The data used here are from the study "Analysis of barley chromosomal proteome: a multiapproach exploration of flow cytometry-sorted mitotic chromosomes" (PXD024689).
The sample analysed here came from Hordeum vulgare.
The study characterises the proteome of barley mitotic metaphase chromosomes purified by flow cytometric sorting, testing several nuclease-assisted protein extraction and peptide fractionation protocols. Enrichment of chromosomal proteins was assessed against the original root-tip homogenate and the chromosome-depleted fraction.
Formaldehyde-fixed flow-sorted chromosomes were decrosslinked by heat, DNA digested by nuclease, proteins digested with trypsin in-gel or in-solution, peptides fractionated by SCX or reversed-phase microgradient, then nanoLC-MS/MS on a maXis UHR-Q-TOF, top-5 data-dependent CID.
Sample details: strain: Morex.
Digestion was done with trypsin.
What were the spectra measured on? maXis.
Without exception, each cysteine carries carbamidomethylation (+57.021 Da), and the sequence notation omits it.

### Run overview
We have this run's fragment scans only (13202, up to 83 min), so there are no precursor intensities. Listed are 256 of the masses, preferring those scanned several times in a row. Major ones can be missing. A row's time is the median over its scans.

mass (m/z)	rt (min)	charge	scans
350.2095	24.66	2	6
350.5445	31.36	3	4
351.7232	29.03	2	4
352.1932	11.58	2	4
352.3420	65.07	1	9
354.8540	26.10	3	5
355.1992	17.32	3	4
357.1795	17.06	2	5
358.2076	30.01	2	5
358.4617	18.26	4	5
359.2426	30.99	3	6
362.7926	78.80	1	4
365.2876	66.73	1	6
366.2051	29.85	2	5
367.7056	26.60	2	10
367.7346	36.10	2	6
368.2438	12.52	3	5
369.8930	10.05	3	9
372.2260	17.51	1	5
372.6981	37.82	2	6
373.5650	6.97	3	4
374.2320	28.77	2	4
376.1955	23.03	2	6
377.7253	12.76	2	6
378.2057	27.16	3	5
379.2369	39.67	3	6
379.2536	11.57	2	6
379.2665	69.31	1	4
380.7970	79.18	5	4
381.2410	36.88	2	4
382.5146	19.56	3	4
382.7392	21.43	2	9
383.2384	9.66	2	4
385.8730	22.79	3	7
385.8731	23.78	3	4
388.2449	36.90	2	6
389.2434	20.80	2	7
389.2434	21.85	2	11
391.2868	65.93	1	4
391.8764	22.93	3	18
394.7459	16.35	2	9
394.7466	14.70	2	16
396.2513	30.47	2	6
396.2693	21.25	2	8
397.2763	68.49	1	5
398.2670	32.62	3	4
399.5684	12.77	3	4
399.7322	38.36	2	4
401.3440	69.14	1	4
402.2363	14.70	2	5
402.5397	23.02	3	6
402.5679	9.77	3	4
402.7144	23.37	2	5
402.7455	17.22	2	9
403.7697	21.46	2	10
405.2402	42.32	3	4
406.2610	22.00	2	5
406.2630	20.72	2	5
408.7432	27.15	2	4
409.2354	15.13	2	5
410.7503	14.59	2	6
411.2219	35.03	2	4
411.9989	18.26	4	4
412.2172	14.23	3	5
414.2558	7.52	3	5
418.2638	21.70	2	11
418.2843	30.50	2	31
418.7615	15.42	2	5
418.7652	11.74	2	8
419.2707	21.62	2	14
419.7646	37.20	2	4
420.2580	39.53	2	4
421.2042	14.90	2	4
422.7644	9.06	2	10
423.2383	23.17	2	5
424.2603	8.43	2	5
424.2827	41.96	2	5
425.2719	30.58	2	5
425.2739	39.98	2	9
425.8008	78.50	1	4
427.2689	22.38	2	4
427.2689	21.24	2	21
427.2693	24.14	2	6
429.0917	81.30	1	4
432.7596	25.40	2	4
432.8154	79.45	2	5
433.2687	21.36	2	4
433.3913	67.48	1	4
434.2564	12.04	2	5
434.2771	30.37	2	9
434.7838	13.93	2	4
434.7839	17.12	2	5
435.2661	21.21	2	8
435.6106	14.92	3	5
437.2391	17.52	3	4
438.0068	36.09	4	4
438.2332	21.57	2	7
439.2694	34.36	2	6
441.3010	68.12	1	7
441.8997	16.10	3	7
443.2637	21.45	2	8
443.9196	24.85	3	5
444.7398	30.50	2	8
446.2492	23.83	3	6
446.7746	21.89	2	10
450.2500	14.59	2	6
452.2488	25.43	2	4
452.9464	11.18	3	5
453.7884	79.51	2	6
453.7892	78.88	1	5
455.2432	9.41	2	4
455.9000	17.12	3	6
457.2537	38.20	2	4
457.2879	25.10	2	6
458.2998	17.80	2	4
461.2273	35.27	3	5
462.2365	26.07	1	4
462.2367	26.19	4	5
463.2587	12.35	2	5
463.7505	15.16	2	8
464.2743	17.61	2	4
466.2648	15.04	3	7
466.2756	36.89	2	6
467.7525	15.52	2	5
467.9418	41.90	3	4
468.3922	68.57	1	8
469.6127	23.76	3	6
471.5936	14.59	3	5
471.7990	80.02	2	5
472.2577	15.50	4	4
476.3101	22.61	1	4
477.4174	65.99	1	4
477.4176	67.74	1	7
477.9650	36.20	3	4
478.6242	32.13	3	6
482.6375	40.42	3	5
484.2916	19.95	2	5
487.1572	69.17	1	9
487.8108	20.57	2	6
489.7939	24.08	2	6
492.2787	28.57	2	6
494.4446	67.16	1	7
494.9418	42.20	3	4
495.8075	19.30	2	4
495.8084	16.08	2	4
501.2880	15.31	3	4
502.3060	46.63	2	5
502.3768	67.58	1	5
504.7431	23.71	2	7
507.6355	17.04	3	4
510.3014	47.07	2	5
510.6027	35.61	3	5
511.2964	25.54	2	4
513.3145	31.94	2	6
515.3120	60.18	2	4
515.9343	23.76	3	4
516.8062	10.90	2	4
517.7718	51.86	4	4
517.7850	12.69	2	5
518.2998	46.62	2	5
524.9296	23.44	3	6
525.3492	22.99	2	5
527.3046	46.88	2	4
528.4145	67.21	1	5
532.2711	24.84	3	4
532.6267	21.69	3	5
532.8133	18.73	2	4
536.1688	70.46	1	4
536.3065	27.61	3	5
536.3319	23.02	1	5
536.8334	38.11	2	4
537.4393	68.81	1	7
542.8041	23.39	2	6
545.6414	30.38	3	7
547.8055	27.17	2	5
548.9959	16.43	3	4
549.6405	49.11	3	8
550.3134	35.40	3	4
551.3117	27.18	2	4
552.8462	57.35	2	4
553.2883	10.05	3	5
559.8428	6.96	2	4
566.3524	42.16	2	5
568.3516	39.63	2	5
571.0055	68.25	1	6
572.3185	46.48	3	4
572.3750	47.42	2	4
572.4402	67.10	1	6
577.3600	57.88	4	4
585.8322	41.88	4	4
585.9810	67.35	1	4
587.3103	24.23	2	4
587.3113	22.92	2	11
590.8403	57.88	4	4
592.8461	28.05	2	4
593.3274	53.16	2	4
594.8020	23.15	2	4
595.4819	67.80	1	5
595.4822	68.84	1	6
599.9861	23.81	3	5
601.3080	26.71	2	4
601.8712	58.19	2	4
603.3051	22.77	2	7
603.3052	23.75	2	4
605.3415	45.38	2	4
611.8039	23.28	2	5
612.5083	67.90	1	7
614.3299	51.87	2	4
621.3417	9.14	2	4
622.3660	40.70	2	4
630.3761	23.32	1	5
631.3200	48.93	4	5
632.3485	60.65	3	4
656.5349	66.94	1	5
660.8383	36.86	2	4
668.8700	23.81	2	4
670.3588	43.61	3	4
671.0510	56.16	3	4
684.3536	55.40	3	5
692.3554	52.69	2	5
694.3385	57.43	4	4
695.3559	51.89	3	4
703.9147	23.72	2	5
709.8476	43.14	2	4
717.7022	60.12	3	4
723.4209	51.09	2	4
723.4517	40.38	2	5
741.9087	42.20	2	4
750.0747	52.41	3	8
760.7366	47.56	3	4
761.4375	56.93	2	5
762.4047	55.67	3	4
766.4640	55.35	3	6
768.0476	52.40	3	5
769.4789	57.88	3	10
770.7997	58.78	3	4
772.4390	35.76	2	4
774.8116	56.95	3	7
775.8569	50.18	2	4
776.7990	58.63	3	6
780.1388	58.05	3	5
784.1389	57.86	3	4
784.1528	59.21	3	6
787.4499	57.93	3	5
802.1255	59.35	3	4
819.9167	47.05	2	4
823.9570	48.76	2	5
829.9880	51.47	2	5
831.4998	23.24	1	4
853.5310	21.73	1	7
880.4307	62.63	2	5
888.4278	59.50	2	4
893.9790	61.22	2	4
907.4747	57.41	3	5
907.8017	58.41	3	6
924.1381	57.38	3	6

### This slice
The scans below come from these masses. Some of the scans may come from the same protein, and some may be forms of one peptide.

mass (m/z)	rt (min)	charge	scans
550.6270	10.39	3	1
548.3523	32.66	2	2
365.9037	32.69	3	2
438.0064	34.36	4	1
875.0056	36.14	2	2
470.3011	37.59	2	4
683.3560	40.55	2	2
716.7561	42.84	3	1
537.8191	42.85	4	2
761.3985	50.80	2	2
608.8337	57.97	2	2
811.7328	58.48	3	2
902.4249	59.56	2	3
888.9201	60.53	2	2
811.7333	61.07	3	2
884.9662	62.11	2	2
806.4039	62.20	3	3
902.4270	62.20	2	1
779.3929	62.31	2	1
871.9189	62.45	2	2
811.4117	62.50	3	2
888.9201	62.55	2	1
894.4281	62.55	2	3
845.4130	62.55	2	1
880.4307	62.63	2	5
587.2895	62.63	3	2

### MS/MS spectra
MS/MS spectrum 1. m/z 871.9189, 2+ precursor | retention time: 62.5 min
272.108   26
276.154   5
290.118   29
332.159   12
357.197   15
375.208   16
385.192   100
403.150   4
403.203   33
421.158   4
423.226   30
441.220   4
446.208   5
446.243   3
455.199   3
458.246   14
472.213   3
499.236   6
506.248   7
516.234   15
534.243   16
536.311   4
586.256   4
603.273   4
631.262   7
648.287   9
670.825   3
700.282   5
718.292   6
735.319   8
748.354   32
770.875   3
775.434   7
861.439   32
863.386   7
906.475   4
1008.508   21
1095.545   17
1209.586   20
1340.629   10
Top candidate: AMSIMNSFIN(-nh3)DIFEK [75%]
Ion assignments: b3-H2O+ 272.108, y2+ 276.154, b3+ 290.118, a4+ 375.208, b4-H2O+ 385.192, b4+ 403.203, y3+ 423.226, internal-SIMN 446.208, a5+ 506.248, b5-H2O+ 516.234, b5+ 534.243, y4+ 536.311, b6-NH3+ 631.262, b6+ 648.287, b7-NH3+ 718.292, b7+ 735.319, y6+ 748.354, y13++ 770.875, y7+ 861.439, y8+ 1008.508, y9+ 1095.545, y10+ 1209.586, y11+ 1340.629

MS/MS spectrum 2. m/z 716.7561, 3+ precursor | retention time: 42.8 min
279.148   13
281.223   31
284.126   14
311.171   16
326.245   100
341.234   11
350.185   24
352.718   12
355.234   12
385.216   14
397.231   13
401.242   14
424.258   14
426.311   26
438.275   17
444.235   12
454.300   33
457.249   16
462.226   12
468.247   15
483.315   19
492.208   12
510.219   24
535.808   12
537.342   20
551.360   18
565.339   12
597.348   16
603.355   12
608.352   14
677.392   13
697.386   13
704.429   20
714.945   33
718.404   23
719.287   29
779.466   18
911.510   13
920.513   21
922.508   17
Top candidate: LVLPGELAKHAVSEGTKAVTK [60%]
Ion assignments: b3+ 326.245, y7++ 352.718, y4-NH3+ 401.242, internal-PGELA 468.247, b11++ 565.339, y7+ 704.429

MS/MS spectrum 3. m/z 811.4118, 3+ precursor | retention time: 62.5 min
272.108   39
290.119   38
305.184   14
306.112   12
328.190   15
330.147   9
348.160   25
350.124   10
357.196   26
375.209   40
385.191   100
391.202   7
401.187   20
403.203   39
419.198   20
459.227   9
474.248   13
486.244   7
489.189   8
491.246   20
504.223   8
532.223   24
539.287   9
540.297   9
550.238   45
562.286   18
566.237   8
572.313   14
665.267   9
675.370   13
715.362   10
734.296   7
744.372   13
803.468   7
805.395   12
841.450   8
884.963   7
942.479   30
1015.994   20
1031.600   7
Top candidate: AM(ox)SIMNSFINDIFEKLAGESAK [55%]; else AMSIM(ox)NSFINDIFEKLAGESAK [30%]
The site of the modification is ambiguous.
Ion assignments for the first candidate: y3+ 305.184, b3+ 306.112, internal-M(ox)SI-H2O 330.147, internal-M(ox)SI 348.160, a4+ 391.202, b4-H2O+ 401.187, b4+ 419.198, y5+ 491.246, b5-H2O+ 532.223, y10++ 540.297, b5+ 550.238, y6+ 562.286, y7+ 675.370, b7-NH3+ 734.296, y8+ 803.468, precursor-H2O+++ 805.395, y15++ 841.450, y16++ 884.963

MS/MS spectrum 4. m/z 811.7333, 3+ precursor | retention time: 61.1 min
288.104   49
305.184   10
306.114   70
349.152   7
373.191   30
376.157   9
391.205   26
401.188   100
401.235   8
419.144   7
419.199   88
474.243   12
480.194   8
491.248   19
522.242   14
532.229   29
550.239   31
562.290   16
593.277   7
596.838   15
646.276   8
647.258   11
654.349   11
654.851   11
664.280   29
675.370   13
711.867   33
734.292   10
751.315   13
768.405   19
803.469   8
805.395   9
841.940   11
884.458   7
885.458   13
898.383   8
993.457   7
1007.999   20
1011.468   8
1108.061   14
Top candidate: AM(ox)SIMNSFIN(deam)DIFEKLAGESAK [98%]
Ion assignments: b3-H2O+ 288.104, y3+ 305.184, b3+ 306.114, internal-NSF 349.152, a4+ 391.205, b4-H2O+ 401.188, b4+ 419.199, internal-MNSF 480.194, y5+ 491.248, a5+ 522.242, b5-H2O+ 532.229, b5+ 550.239, y6+ 562.290, y11++ 596.838, b6-H2O+ 646.276, b6-NH3+ 647.258, y12++ 654.349, y12++ isotope 654.851, b6+ 664.280, y7+ 675.370, y13++ 711.867, b7-NH3+ 734.292, b7+ 751.315, y14++ 768.405, y8+ 803.469, y15++ 841.940, y16++ 885.458, b8+ 898.383, b9-H2O+ 993.457, y18++ 1007.999, b9+ 1011.468, y20++ 1108.061

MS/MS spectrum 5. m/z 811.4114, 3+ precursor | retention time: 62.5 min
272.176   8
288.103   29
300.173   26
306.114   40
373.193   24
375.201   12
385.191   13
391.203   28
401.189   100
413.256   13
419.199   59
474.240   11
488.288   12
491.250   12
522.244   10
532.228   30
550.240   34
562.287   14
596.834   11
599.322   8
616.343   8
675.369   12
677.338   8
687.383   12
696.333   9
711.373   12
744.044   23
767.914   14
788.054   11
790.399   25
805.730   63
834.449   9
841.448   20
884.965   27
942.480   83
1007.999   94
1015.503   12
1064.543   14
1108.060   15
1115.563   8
Relative to scan 4, the neutral mass is about 0.97 Da lighter. Recurring here: that scan's b3+, b4+, b5+, y5+, y6+, y7+ and y11++. Moved by the same mass, divided by the ion's charge: that scan's y13++ to 711.373, y14++ to 767.914, y15++ to 841.448, y16++ to 884.965.
Top candidate: AM(ox)SIMNSFINDIFEKLAGESAK [80%]; else AMSIM(ox)NSFINDIFEKLAGESAK [5%]
The site of the modification is ambiguous.
Ion assignments for the first candidate: b3-H2O+ 288.103, b3+ 306.114, a4+ 391.203, b4-H2O+ 401.189, b4+ 419.199, y5+ 491.250, a5+ 522.244, b5-H2O+ 532.228, b5+ 550.240, y6+ 562.287, y11++ 596.834, y7+ 675.369, y13++ 711.373, y14++ 767.914, precursor-NH3+++ 805.730, y15++ 841.448, y16++ 884.965

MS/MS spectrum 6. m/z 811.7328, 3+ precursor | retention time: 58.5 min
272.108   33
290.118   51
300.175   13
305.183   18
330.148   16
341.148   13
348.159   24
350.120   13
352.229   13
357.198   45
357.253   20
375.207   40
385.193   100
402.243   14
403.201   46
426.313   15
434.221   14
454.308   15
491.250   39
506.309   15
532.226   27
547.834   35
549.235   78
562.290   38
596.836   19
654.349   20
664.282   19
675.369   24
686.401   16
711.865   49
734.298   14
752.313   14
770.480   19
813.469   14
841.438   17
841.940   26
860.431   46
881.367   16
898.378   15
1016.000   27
The same precursor as scan 4, but 3 min earlier. A modification may sit on another residue here, which would move the fragments between the two sites. Shared peaks include that scan's y3+, y5+, y6+, y7+, y11++, y12++, y13++ and y15++.
Top candidate: AMSIM(ox)NSFIN(deam)DIFEKLAGESAK [98%]
Ion assignments: b3-H2O+ 272.108, b3+ 290.118, y3+ 305.183, internal-SIM(ox)-H2O 330.148, internal-SIM(ox) 348.159, a4+ 375.207, b4-H2O+ 385.193, b4+ 403.201, y4+ 434.221, y5+ 491.250, b5-H2O+ 532.226, y6+ 562.290, y11++ 596.836, y12++ 654.349, b6+ 664.282, y7+ 675.369, y13++ 711.865, b7-NH3+ 734.298, y15++ 841.940, b8-NH3+ 881.367, b8+ 898.378, y18++ 1016.000

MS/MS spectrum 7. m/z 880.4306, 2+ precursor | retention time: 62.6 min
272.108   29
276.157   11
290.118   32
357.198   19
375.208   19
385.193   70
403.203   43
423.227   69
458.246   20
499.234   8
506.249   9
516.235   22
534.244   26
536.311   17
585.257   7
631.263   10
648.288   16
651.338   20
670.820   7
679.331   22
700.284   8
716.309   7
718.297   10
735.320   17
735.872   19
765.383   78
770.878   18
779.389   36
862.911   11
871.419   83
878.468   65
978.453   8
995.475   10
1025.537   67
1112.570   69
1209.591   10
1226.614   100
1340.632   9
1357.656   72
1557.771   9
Against scan 6, this peptide measures about 673.33 Da lighter. Shared peaks include that scan's b3+ and b4+. Shifted by that mass, divided by the ion's charge: that scan's y18++ to 679.331 (y11++ here).
Top candidate: AMSIMNSFINDIFEK [99%]
Ion assignments: b3-H2O+ 272.108, y2+ 276.157, b3+ 290.118, a4+ 375.208, b4-H2O+ 385.193, b4+ 403.203, y3+ 423.227, a5+ 506.249, b5-H2O+ 516.235, b5+ 534.244, y4+ 536.311, b6-NH3+ 631.263, b6+ 648.288, y5+ 651.338, y11-NH3++ 670.820, y11++ 679.331, b7-NH3+ 718.297, b7+ 735.320, y12++ 735.872, y6+ 765.383, y13-NH3++ 770.878, y13++ 779.389, precursor-H2O++ 871.419, y7+ 878.468, b9-NH3+ 978.453, b9+ 995.475, y8+ 1025.537, y9+ 1112.570, y10-NH3+ 1209.591, y10+ 1226.614, y11-NH3+ 1340.632, y11+ 1357.656, y13+ 1557.771

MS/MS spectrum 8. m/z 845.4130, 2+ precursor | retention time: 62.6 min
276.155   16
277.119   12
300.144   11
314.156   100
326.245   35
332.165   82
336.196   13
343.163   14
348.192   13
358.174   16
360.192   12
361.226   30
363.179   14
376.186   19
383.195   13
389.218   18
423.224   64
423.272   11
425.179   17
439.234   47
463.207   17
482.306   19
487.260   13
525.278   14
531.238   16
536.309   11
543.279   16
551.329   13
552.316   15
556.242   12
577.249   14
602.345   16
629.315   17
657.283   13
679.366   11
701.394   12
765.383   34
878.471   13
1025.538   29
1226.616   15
Top candidate: MSIMNSFINDIFEK isolated at M+1 [99%]
Ion assignments: y2+ 276.155, internal-FE 277.119, b3-H2O+ 314.156, b3+ 332.165, internal-IND 343.163, internal-SFI 348.192, internal-DIF 376.186, y3+ 423.224, b4+ 463.207, y4+ 536.309, b5+ 577.249, y6+ 765.383, y7+ 878.471, y8+ 1025.538, y10+ 1226.616

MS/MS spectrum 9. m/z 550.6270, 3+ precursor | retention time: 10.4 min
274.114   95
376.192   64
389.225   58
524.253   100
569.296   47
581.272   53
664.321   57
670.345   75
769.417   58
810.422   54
Top candidate: HAVSEGTKAVTKFTSS [90%]
Ion assignments: b5+ 524.253, y5+ 569.296, b6+ 581.272, b7-H2O+ 664.321, y6+ 670.345, y7+ 769.417, b8+ 810.422

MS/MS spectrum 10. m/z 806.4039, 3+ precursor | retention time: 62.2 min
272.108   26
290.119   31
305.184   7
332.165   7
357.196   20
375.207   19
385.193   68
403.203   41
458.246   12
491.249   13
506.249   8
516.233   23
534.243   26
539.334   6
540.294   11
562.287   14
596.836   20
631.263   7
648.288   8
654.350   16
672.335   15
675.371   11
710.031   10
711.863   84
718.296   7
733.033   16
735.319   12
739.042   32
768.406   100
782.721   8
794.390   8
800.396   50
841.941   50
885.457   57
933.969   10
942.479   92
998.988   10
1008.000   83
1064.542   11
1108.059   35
Relative to scan 6, the neutral mass is about 15.99 Da lighter. The peaks in common include that scan's y3+, y5+, y6+, y7+, y11++, y12++, y13++ and y15++. Moved by the same mass, divided by the ion's charge: scan 6's b6+ to 648.288, y18++ to 1008.000.
Top candidate: AMSIMNSFIN(deam)DIFEKLAGESAK [99%]
Ion assignments: b3-H2O+ 272.108, b3+ 290.119, y3+ 305.184, internal-MSI 332.165, a4+ 375.207, b4-H2O+ 385.193, b4+ 403.203, y9-NH3++ 458.246, y5+ 491.249, a5+ 506.249, b5-H2O+ 516.233, b5+ 534.243, y10++ 540.294, y6+ 562.287, y11++ 596.836, b6-NH3+ 631.263, b6+ 648.288, y12++ 654.350, y7+ 675.371, y19+++ 710.031, y13++ 711.863, b7-NH3+ 718.296, b7+ 735.319, y20+++ 739.042, y14++ 768.406, y21+++ 782.721, precursor-H2O+++ 800.396, y15++ 841.941, y16++ 885.457, y17-NH3++ 933.969, y17++ 942.479, y18-H2O++ 998.988, y18++ 1008.000, y19++ 1064.542, y20++ 1108.059

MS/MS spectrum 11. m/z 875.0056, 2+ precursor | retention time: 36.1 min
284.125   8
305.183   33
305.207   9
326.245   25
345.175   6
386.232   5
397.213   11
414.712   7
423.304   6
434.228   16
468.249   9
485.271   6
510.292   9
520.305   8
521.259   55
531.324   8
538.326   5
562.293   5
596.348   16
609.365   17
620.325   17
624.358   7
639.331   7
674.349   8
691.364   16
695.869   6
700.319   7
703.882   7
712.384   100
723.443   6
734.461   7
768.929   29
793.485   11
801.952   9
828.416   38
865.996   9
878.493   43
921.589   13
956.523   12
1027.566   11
Top candidate: LVLPGELAKHAVSEGTK [99%]
Ion assignments: internal-PGE 284.125, y3+ 305.183, b3+ 326.245, internal-LPGE 397.213, y8++ 414.712, b4+ 423.304, y4+ 434.228, internal-PGELA 468.249, y5+ 521.259, internal-PGELAK 596.348, b6+ 609.365, y6+ 620.325, y7+ 691.364, y14++ 712.384, y15++ 768.929, b8+ 793.485, b16++ 801.952, y8+ 828.416, precursor-H2O++ 865.996, b9+ 921.589, y9+ 956.523, y10+ 1027.566

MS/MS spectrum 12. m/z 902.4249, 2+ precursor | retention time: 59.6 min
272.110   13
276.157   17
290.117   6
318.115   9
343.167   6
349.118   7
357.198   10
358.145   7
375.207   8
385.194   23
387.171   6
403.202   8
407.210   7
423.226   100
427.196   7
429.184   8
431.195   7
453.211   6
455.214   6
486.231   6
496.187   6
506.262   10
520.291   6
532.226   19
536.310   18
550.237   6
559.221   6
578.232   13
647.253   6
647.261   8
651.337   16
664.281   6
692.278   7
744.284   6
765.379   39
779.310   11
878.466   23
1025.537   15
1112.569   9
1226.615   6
Compared with scan 7, the neutral mass is about 43.99 Da heavier. Shared peaks include scan 7's y3+, y4+, y5+, y6+, y7+, y8+, y9+ and y10+. Shifted by that mass: scan 7's b5+ to 578.232, b6+ to 692.278, b7+ to 779.310.
Top candidate: (fo)-AMSIM(ox)NSFINDIFEK [80%]
Ion assignments: y2+ 276.157, a3+ 290.117, b3+ 318.115, internal-M(ox)NS 349.118, internal-FIN 375.207, a4+ 403.202, y3+ 423.226, b4+ 431.195, internal-M(ox)NSF 496.187, y4+ 536.310, a5+ 550.237, b5+ 578.232, y5+ 651.337, a6+ 664.281, b6+ 692.278, y6+ 765.379, b7+ 779.310, y7+ 878.466, y8+ 1025.537, y9+ 1112.569, y10+ 1226.615

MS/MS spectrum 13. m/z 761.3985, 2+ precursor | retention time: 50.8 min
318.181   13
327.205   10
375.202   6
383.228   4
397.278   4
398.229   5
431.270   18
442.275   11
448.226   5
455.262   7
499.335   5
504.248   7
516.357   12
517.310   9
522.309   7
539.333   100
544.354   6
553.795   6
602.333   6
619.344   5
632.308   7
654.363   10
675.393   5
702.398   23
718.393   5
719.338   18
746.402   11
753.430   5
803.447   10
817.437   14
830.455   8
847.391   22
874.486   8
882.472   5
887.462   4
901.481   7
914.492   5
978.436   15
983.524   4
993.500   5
Top candidate: LLFGLMQSQEEAR [99%]
Ion assignments: y3+ 375.202, b4+ 431.270, y4+ 504.248, a5+ 516.357, b5+ 544.354, y5+ 632.308, b6+ 675.393, y6+ 719.338, b7+ 803.447, y7+ 847.391, y8+ 978.436

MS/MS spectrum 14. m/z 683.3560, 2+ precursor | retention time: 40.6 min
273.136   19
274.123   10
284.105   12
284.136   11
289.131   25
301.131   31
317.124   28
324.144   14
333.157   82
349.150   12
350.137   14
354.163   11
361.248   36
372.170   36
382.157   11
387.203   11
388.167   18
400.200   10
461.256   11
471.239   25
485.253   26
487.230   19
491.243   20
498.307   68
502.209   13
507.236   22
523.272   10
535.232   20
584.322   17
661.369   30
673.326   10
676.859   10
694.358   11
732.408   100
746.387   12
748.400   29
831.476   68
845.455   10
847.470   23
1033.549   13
Top candidate: unidentified

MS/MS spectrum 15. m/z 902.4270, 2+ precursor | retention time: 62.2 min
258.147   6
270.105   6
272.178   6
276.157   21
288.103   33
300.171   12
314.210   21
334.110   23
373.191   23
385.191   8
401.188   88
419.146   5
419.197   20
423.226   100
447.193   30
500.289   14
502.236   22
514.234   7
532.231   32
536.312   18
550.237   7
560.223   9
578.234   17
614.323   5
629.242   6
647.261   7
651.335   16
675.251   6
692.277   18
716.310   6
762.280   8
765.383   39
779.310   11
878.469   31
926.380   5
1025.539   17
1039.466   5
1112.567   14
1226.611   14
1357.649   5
Against scan 7, the neutral mass is about 43.99 Da heavier. The peaks in common include scan 7's y4+, y5+, y6+, y7+, y8+, y9+, y10+ and y11+. Moved by the same mass: that scan's b3+ to 334.110, b4+ to 447.193, b5+ to 578.234, b6+ to 692.277, b7+ to 779.310.
Top candidate: (fo)-AM(ox)SIMNSFINDIFEK [80%]
Ion assignments: y2-H2O+ 258.147, y2+ 276.157, b3+ 334.110, a4+ 419.197, y3+ 423.226, b4+ 447.193, b5-CH4SO+ 514.234, y4+ 536.312, a5+ 550.237, b5-H2O+ 560.223, b5+ 578.234, y5+ 651.335, b6-NH3+ 675.251, b6+ 692.277, b7-NH3+ 762.280, y6+ 765.383, b7+ 779.310, y7+ 878.469, b8+ 926.380, y8+ 1025.539, b9+ 1039.466, y9+ 1112.567, y10+ 1226.611, y11+ 1357.649

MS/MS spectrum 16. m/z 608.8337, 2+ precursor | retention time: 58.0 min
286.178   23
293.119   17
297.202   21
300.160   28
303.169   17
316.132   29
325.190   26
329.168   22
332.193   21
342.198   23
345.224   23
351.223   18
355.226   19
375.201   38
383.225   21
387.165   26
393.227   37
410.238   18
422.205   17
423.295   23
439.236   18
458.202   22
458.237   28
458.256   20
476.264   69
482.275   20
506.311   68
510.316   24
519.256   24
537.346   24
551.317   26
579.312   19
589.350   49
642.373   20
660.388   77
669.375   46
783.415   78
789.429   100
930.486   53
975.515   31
Top candidate: VAAWEALMGLR [99%]
Ion assignments: y3+ 345.224, internal-AWE 387.165, internal-AAWE 458.202, y4-H2O+ 458.256, y4+ 476.264, y5+ 589.350, y6+ 660.388, y7+ 789.429, y8+ 975.515

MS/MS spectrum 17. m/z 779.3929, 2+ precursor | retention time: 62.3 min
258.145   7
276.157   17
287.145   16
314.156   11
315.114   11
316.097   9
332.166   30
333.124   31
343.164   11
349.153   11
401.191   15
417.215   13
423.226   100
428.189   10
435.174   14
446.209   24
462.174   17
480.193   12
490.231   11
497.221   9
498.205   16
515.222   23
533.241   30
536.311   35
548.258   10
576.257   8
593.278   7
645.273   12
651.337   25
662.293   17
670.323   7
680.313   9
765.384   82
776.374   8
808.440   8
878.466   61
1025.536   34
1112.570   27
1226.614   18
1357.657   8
Against scan 7, this peptide measures about 202.08 Da lighter. The peaks in common include scan 7's y4+, y5+, y6+, y7+, y8+, y9+, y10+ and y11+. Shifted by that mass: scan 7's b5+ to 332.166 (b3+ here), b6+ to 446.209 (b4+ here), b7+ to 533.241 (b5+ here).
Top candidate: SIMNSFINDIFEK [99%]
Ion assignments: y2-H2O+ 258.145, y2+ 276.157, b3-H2O+ 314.156, internal-MNS-H2O 315.114, b3+ 332.166, internal-MNS 333.124, internal-IND 343.164, internal-NSF 349.153, y3+ 423.226, b4+ 446.209, internal-MNSF 480.193, internal-FIND 490.231, b5+ 533.241, y4+ 536.311, y5+ 651.337, y11-H2O++ 670.323, b6+ 680.313, y6+ 765.384, b7-NH3+ 776.374, y7+ 878.466, y8+ 1025.536, y9+ 1112.570, y10+ 1226.614, y11+ 1357.657

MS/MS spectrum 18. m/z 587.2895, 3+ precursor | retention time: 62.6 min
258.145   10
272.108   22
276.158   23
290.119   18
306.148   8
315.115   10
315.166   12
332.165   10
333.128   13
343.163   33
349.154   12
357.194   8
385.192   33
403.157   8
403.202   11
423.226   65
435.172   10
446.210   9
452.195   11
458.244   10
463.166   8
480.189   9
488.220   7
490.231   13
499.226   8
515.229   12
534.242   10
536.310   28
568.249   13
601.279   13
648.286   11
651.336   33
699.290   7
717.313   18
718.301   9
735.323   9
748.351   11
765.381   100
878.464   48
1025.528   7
The same neutral mass as scan 7, in a different charge state and at about the same time. The peaks in common include scan 7's b7+, y2+, y3+, y4+, y5+, y6+, y7+ and y8+.
Top candidate: AMSIMNSFINDIFEK [99%]
Ion assignments: y2-H2O+ 258.145, b3-H2O+ 272.108, y2+ 276.158, b3+ 290.119, internal-MSI 332.165, internal-IND 343.163, internal-NSF 349.154, b4-H2O+ 385.192, b4+ 403.202, y3+ 423.226, internal-SIMN 446.210, internal-FIND 490.231, b5+ 534.242, y4+ 536.310, b6+ 648.286, y5+ 651.336, b7-H2O+ 717.313, b7+ 735.323, y6-NH3+ 748.351, y6+ 765.381, y7+ 878.464, y8+ 1025.528

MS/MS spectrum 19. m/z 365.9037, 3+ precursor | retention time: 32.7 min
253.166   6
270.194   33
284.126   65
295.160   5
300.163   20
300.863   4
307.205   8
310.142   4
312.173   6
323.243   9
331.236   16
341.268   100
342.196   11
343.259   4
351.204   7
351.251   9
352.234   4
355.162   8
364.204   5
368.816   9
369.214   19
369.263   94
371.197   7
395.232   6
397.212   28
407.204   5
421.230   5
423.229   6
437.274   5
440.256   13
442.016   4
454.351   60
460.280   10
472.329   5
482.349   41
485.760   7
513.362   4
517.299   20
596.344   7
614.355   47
Top candidate: RLVLPGELAK [99%]
Ion assignments: b2-NH3+ 253.166, b2+ 270.194, internal-PGE 284.126, y3+ 331.236, a3+ 341.268, b3-H2O+ 351.251, b3-NH3+ 352.234, b3+ 369.263, internal-GELA 371.197, internal-LPGE 397.212, a4+ 454.351, y4+ 460.280, b4+ 482.349, y5+ 517.299, y6-H2O+ 596.344, y6+ 614.355

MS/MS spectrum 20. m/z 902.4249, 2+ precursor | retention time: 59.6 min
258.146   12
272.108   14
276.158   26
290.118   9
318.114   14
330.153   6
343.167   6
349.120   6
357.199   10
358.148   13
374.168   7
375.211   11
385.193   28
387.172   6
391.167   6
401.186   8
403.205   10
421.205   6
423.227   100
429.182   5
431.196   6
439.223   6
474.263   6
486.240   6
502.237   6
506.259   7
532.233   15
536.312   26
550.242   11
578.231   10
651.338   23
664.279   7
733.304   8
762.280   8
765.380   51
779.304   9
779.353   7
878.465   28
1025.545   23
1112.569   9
Compared with scan 18, the neutral mass is about 43.99 Da heavier. The peaks in common include that scan's y2+, y3+, y4+, y5+, y6+, y7+ and y8+. Moved by the same mass: that scan's b5+ to 578.231, b7+ to 779.304.
Top candidate: (fo)-AMSIM(ox)NSFINDIFEK [70%]
Ion assignments: y2-H2O+ 258.146, y2+ 276.158, a3+ 290.118, b3+ 318.114, internal-M(ox)NS 349.120, a4+ 403.205, y3+ 423.227, b4+ 431.196, y4+ 536.312, a5+ 550.242, b5+ 578.231, y5+ 651.338, b7-NH3+ 762.280, y6+ 765.380, b7+ 779.304, y7+ 878.465, y8+ 1025.545, y9+ 1112.569

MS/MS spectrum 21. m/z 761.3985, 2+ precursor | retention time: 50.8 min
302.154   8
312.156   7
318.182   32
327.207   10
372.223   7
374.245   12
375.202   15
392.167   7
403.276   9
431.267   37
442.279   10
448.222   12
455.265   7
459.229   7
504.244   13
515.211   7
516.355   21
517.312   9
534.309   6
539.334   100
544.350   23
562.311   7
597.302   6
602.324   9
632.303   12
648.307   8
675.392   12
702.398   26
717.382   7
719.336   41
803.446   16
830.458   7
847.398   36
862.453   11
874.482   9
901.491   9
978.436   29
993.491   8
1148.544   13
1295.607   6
Same precursor as scan 13 and at about the same time. Recurring here: that scan's b6+, b7+, y3+, y4+, y5+, y6+, y7+ and y8+.
Top candidate: LLFGLMQSQEEAR [99%]
Ion assignments: internal-GLM 302.154, internal-LFG 318.182, b3+ 374.245, y3+ 375.202, b4+ 431.267, y4+ 504.244, a5+ 516.355, b5+ 544.350, y5+ 632.303, y11++ 648.307, b6+ 675.392, y6+ 719.336, b7+ 803.446, y7+ 847.398, y8+ 978.436, y10+ 1148.544, y11+ 1295.607

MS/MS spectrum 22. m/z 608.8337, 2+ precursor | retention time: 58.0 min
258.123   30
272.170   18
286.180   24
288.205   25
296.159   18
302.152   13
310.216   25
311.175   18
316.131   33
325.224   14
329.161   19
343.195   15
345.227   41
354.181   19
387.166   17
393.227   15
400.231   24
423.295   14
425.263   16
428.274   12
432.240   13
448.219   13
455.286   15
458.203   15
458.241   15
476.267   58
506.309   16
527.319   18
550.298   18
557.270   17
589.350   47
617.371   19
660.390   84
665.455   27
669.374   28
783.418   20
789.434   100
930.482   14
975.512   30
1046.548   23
The same precursor as scan 16 and at about the same time. Recurring here: scan 16's y3+, y4+, y5+, y6+, y7+ and y8+.
Top candidate: VAAWEALMGLR [99%]
Ion assignments: internal-AW 258.123, y2+ 288.205, internal-LMG 302.152, internal-WE 316.131, internal-AAW 329.161, y3+ 345.227, internal-AWE 387.166, internal-AAWE 458.203, y4+ 476.267, y10-H2O++ 550.298, b5+ 557.270, y5+ 589.350, y6+ 660.390, y7+ 789.434, y8+ 975.512, y9+ 1046.548

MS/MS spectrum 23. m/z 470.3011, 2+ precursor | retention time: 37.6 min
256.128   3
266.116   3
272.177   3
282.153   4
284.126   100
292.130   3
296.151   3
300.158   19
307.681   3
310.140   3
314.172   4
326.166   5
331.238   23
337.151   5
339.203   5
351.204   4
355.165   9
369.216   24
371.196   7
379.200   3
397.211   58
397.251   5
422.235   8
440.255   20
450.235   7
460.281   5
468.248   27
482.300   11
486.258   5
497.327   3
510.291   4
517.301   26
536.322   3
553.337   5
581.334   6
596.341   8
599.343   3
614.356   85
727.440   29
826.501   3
Against scan 19, this peptide measures about 156.10 Da lighter. Shared peaks include scan 19's y3+, y4+, y5+ and y6+.
Top candidate: LVLPGELAK [99%]
Ion assignments: internal-PGE-H2O 266.116, internal-PGE 284.126, internal-GEL 300.158, y6++ 307.681, internal-ELA 314.172, y3+ 331.238, internal-GELA 371.196, internal-LPGE 397.211, y4+ 460.281, internal-PGELA 468.248, y5+ 517.301, y6-H2O+ 596.341, y6+ 614.356, y7+ 727.440, y8+ 826.501

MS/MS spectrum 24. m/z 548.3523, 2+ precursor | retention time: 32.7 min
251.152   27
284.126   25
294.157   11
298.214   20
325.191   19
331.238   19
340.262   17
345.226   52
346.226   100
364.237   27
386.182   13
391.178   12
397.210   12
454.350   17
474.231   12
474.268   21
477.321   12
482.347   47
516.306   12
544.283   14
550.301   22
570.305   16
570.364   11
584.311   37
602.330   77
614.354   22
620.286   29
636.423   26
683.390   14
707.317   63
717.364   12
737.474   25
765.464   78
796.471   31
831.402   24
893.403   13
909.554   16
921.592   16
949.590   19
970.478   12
The same neutral mass as scan 19, at another charge and at about the same time. Shared peaks include scan 19's b4+, y3+ and y6+.
Top candidate: RLVLPGELAK [55%]
Ion assignments: internal-PGE 284.126, y3+ 331.238, internal-LPGE 397.210, a4+ 454.350, b4+ 482.347, y6+ 614.354, b6+ 636.423, a7+ 737.474, b7+ 765.464, a9+ 921.592, b9+ 949.590

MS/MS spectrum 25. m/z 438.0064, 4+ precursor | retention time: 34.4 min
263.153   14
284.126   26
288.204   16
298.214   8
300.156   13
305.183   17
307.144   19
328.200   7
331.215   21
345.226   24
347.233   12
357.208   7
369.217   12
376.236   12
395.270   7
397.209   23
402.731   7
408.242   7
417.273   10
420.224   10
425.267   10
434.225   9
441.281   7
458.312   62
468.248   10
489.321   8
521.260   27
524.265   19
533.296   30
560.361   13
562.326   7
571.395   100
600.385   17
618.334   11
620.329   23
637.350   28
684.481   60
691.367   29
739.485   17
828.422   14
The same neutral mass as scan 11, at another charge, but 2 min earlier. The peaks in common include scan 11's y3+, y4+, y5+, y6+, y7+ and y8+.
Top candidate: LVLPGELAKHAVSEGTK [90%]
Ion assignments: y3+ 305.183, y4+ 434.225, y5+ 521.260, y6+ 620.329, y7+ 691.367, y8+ 828.422

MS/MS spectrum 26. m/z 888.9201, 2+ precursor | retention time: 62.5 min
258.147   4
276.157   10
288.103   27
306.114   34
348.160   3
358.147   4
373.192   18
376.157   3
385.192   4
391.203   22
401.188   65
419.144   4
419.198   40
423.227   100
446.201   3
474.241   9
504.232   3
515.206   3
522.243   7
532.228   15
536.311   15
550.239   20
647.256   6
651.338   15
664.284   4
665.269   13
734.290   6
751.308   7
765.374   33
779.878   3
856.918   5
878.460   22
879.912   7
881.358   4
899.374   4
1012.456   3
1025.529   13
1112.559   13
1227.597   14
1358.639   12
Compared with scan 4, the neutral mass is about 656.35 Da lighter. The peaks in common include scan 4's b3+, b4+ and b5+. Moved by the same mass, divided by the ion's charge: scan 4's y20++ to 779.878 (y13++ here).
Top candidate: AM(ox)SIMN(deam)SFINDIFEK [99%]
Ion assignments: y2-H2O+ 258.147, y2+ 276.157, b3-H2O+ 288.103, b3+ 306.114, internal-M(ox)SI 348.160, a4+ 391.203, b4-H2O+ 401.188, b4+ 419.198, y3+ 423.227, a5+ 522.243, b5-H2O+ 532.228, y4+ 536.311, b5+ 550.239, b6-H2O+ 647.256, y5+ 651.338, b6+ 665.269, b7-H2O+ 734.290, y6+ 765.374, y13++ 779.878, precursor-CH4SO++ 856.918, y7+ 878.460, precursor-H2O++ 879.912, b8-H2O+ 881.358, b8+ 899.374, b9+ 1012.456, y8+ 1025.529, y9+ 1112.559, y10+ 1227.597, y11+ 1358.639

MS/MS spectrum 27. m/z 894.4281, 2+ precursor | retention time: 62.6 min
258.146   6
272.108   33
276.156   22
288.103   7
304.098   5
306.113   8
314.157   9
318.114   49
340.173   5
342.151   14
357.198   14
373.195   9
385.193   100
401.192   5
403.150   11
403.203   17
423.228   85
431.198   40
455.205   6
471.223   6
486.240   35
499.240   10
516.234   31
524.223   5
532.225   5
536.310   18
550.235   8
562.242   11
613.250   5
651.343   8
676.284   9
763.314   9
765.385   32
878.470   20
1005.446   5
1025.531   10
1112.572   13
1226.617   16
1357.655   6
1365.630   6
Against scan 18, the neutral mass is about 27.99 Da heavier. Shared peaks include scan 18's y2+, y3+, y4+, y5+, y6+, y7+ and y8+. Moved by the same mass: that scan's b3+ to 318.114, b4+ to 431.198, b5+ to 562.242, b6+ to 676.284, b7+ to 763.314.
Top candidate: (fo)-AMSIMNSFINDIFEK [90%]
Ion assignments: y2-H2O+ 258.146, y2+ 276.156, b3+ 318.114, a4+ 403.203, y3+ 423.228, b4+ 431.198, y4+ 536.310, b5+ 562.242, y5+ 651.343, b6+ 676.284, b7+ 763.314, y6+ 765.385, y7+ 878.470, y8+ 1025.531, y9+ 1112.572, y10+ 1226.617, y11+ 1357.655, b12+ 1365.630

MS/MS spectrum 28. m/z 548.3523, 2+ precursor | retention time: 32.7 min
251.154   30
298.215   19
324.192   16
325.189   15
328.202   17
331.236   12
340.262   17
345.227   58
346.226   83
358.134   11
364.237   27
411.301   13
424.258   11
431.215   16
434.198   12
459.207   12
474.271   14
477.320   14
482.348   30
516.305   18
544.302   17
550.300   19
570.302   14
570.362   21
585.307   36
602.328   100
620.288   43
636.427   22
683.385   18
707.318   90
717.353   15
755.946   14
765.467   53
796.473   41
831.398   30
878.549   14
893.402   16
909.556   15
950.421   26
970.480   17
Top candidate: RLVLPGELAK [60%]
Ion assignments: y3+ 331.236, b4+ 482.348, b6+ 636.427, b7+ 765.467, b8+ 878.549

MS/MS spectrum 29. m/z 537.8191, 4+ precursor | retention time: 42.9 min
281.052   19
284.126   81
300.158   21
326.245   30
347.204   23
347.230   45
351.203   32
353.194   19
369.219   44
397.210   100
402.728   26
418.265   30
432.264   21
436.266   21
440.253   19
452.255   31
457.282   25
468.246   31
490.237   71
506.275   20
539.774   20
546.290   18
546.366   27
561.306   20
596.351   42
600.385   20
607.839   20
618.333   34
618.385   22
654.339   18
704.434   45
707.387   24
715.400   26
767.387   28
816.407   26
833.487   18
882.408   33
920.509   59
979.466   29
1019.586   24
Relative to scan 11, this peptide measures about 399.25 Da heavier. Shared peaks include that scan's b3+. Shifted by that mass: scan 11's y3+ to 704.434 (y7+ here), y4+ to 833.487 (y8+ here), y5+ to 920.509 (y9+ here), y6+ to 1019.586 (y10+ here).
Top candidate: LVLPGELAKHAVSEGTKAVTK [90%]
Ion assignments: internal-PGE 284.126, internal-GEL 300.158, b3+ 326.245, y3+ 347.230, internal-LPGE 397.210, y4+ 418.265, internal-KHAV 436.266, internal-PGELA 468.246, y5+ 546.366, y7+ 704.434, y8+ 833.487, y9+ 920.509, y10+ 1019.586

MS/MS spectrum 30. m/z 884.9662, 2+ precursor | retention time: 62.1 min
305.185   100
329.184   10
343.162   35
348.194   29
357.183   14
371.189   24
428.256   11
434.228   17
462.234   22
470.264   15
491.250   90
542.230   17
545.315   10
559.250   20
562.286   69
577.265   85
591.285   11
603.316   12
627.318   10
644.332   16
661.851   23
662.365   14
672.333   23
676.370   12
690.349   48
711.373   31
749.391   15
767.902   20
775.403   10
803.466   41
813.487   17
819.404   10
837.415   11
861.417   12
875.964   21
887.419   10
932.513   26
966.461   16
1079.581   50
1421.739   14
Relative to scan 10, the neutral mass is about 648.27 Da lighter. Shared peaks include that scan's y3+, y5+ and y6+.
Top candidate: SFINDIFEKLAGESAK [99%]
Ion assignments: y3+ 305.185, internal-IND 343.162, b3+ 348.194, y4+ 434.228, b4+ 462.234, y5+ 491.250, b5-H2O+ 559.250, y6+ 562.286, b5+ 577.265, b6-H2O+ 672.333, b6+ 690.349, y13++ 711.373, y8+ 803.466, b7-H2O+ 819.404, b7+ 837.415, precursor-H2O++ 875.964, y9+ 932.513, b8+ 966.461, y10+ 1079.581, y13+ 1421.739

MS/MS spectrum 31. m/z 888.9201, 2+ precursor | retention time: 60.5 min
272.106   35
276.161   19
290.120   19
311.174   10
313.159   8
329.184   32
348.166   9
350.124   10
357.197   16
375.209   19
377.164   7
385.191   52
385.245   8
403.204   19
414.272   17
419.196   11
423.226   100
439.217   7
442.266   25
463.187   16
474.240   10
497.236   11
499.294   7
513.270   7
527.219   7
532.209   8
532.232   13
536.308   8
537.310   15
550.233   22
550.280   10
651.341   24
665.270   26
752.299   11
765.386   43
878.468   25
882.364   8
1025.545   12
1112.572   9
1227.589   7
The same precursor as scan 26, but 2 min earlier. A modification may sit on another residue here, which would move the fragments between the two sites. Recurring here: scan 26's y3+, y4+, y5+, y6+, y7+, y8+, y9+ and y10+.
Top candidate: AMSIM(ox)N(deam)SFINDIFEK [99%]
Ion assignments: b3-H2O+ 272.106, y2+ 276.161, b3+ 290.120, a4+ 375.209, b4-H2O+ 385.191, b4+ 403.204, y3+ 423.226, internal-SIM(ox)N(deam) 463.187, y8++ 513.270, b5-H2O+ 532.232, y4+ 536.308, b5+ 550.233, y5+ 651.341, b6+ 665.270, b7+ 752.299, y6+ 765.386, y7+ 878.468, y8+ 1025.545, y9+ 1112.572, y10+ 1227.589

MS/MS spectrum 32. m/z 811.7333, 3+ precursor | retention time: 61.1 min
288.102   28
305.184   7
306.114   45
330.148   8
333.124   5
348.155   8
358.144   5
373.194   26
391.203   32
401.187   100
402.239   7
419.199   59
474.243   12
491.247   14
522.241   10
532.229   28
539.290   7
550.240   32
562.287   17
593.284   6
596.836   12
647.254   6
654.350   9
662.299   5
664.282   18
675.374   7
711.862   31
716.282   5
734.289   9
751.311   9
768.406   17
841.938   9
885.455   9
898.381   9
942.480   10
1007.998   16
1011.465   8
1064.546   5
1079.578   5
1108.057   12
Same precursor as scan 4 and at about the same time. Shared peaks include scan 4's y11++, y12++, y13++, y14++, y15++, y16++, y18++ and y20++.
Top candidate: AM(ox)SIMNSFIN(deam)DIFEKLAGESAK [99%]
Ion assignments: b3-H2O+ 288.102, y3+ 305.184, b3+ 306.114, internal-MNS 333.124, a4+ 391.203, b4-H2O+ 401.187, y8++ 402.239, b4+ 419.199, y5+ 491.247, a5+ 522.241, b5-H2O+ 532.229, b5+ 550.240, y6+ 562.287, y11++ 596.836, b6-NH3+ 647.254, y12++ 654.350, b6+ 664.282, y7+ 675.374, y13++ 711.862, b7-NH3+ 734.289, b7+ 751.311, y14++ 768.406, y15++ 841.938, y16++ 885.455, b8+ 898.381, y17++ 942.480, y18++ 1007.998, b9+ 1011.465, y19++ 1064.546, y10+ 1079.578, y20++ 1108.057

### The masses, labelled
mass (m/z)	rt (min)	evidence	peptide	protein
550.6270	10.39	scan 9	HAVSEGTKAVTKFTSS	Histone H2B (F2DP48)
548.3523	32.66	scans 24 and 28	RLVLPGELAK (uncertain)	Histone H2B (F2DP48), if the peptide is right
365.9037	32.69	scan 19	RLVLPGELAK	Histone H2B (F2DP48)
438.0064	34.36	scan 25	LVLPGELAKHAVSEGTK	Histone H2B (F2DP48)
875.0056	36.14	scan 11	LVLPGELAKHAVSEGTK	Histone H2B (F2DP48)
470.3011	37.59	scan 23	LVLPGELAK	Histone H2B (F2DP48)
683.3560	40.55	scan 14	unknown	-
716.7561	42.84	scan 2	LVLPGELAKHAVSEGTKAVTK (uncertain)	Histone H2B (F2DP48), if the peptide is right
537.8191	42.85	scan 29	LVLPGELAKHAVSEGTKAVTK	Histone H2B (F2DP48)
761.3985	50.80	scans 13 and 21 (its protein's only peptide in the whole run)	LLFGLMQSQEEAR	AAA+ ATPase domain-containing protein (A0A8I6Z2Y9) (rests on one peptide)
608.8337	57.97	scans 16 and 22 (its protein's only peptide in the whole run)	VAAWEALMGLR	MalT-like TPR region domain-containing protein (A0A8I7B1D8) (rests on one peptide)
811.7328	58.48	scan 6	AMSIM(ox)NSFIN(deam)DIFEKLAGESAK	Histone H2B (F2DP48)
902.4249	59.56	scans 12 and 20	(fo)-AMSIM(ox)NSFINDIFEK (uncertain)	Histone H2B (F2DP48), if the peptide is right
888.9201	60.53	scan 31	AMSIM(ox)N(deam)SFINDIFEK	Histone H2B (F2DP48)
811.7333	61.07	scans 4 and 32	AM(ox)SIMNSFIN(deam)DIFEKLAGESAK	Histone H2B (F2DP48)
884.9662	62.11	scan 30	SFINDIFEKLAGESAK	Histone H2B (F2DP48)
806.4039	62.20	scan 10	AMSIMNSFIN(deam)DIFEKLAGESAK	Histone H2B (F2DP48)
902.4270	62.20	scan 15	(fo)-AM(ox)SIMNSFINDIFEK (uncertain)	Histone H2B (F2DP48), if the peptide is right
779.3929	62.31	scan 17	SIMNSFINDIFEK	Histone H2B (F2DP48)
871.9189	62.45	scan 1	AMSIMNSFIN(-nh3)DIFEK (uncertain)	Histone H2B (F2DP48), if the peptide is right
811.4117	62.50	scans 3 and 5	AM(ox)SIMNSFINDIFEKLAGESAK (site uncertain)	Histone H2B (F2DP48)
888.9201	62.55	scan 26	AM(ox)SIMN(deam)SFINDIFEK	Histone H2B (F2DP48)
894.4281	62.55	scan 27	(fo)-AMSIMNSFINDIFEK	Histone H2B (F2DP48)
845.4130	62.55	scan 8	MSIMNSFINDIFEK isolated at M+1	Histone H2B (F2DP48)
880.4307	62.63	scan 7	AMSIMNSFINDIFEK	Histone H2B (F2DP48)
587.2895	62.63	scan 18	AMSIMNSFINDIFEK	Histone H2B (F2DP48)

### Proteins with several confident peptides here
- Scans 3, 4, 5, 6, 7, 8, 9, 10, 11, 17, 18, 19, 23, 25, 26, 27, 29, 30, 31 and 32: 10 peptides of Histone H2B (F2DP48). These scans cover residues 262-283 and 303-328 of its 328 residues. Scans 1, 2, 12, 15, 20, 24 and 28 may belong here too.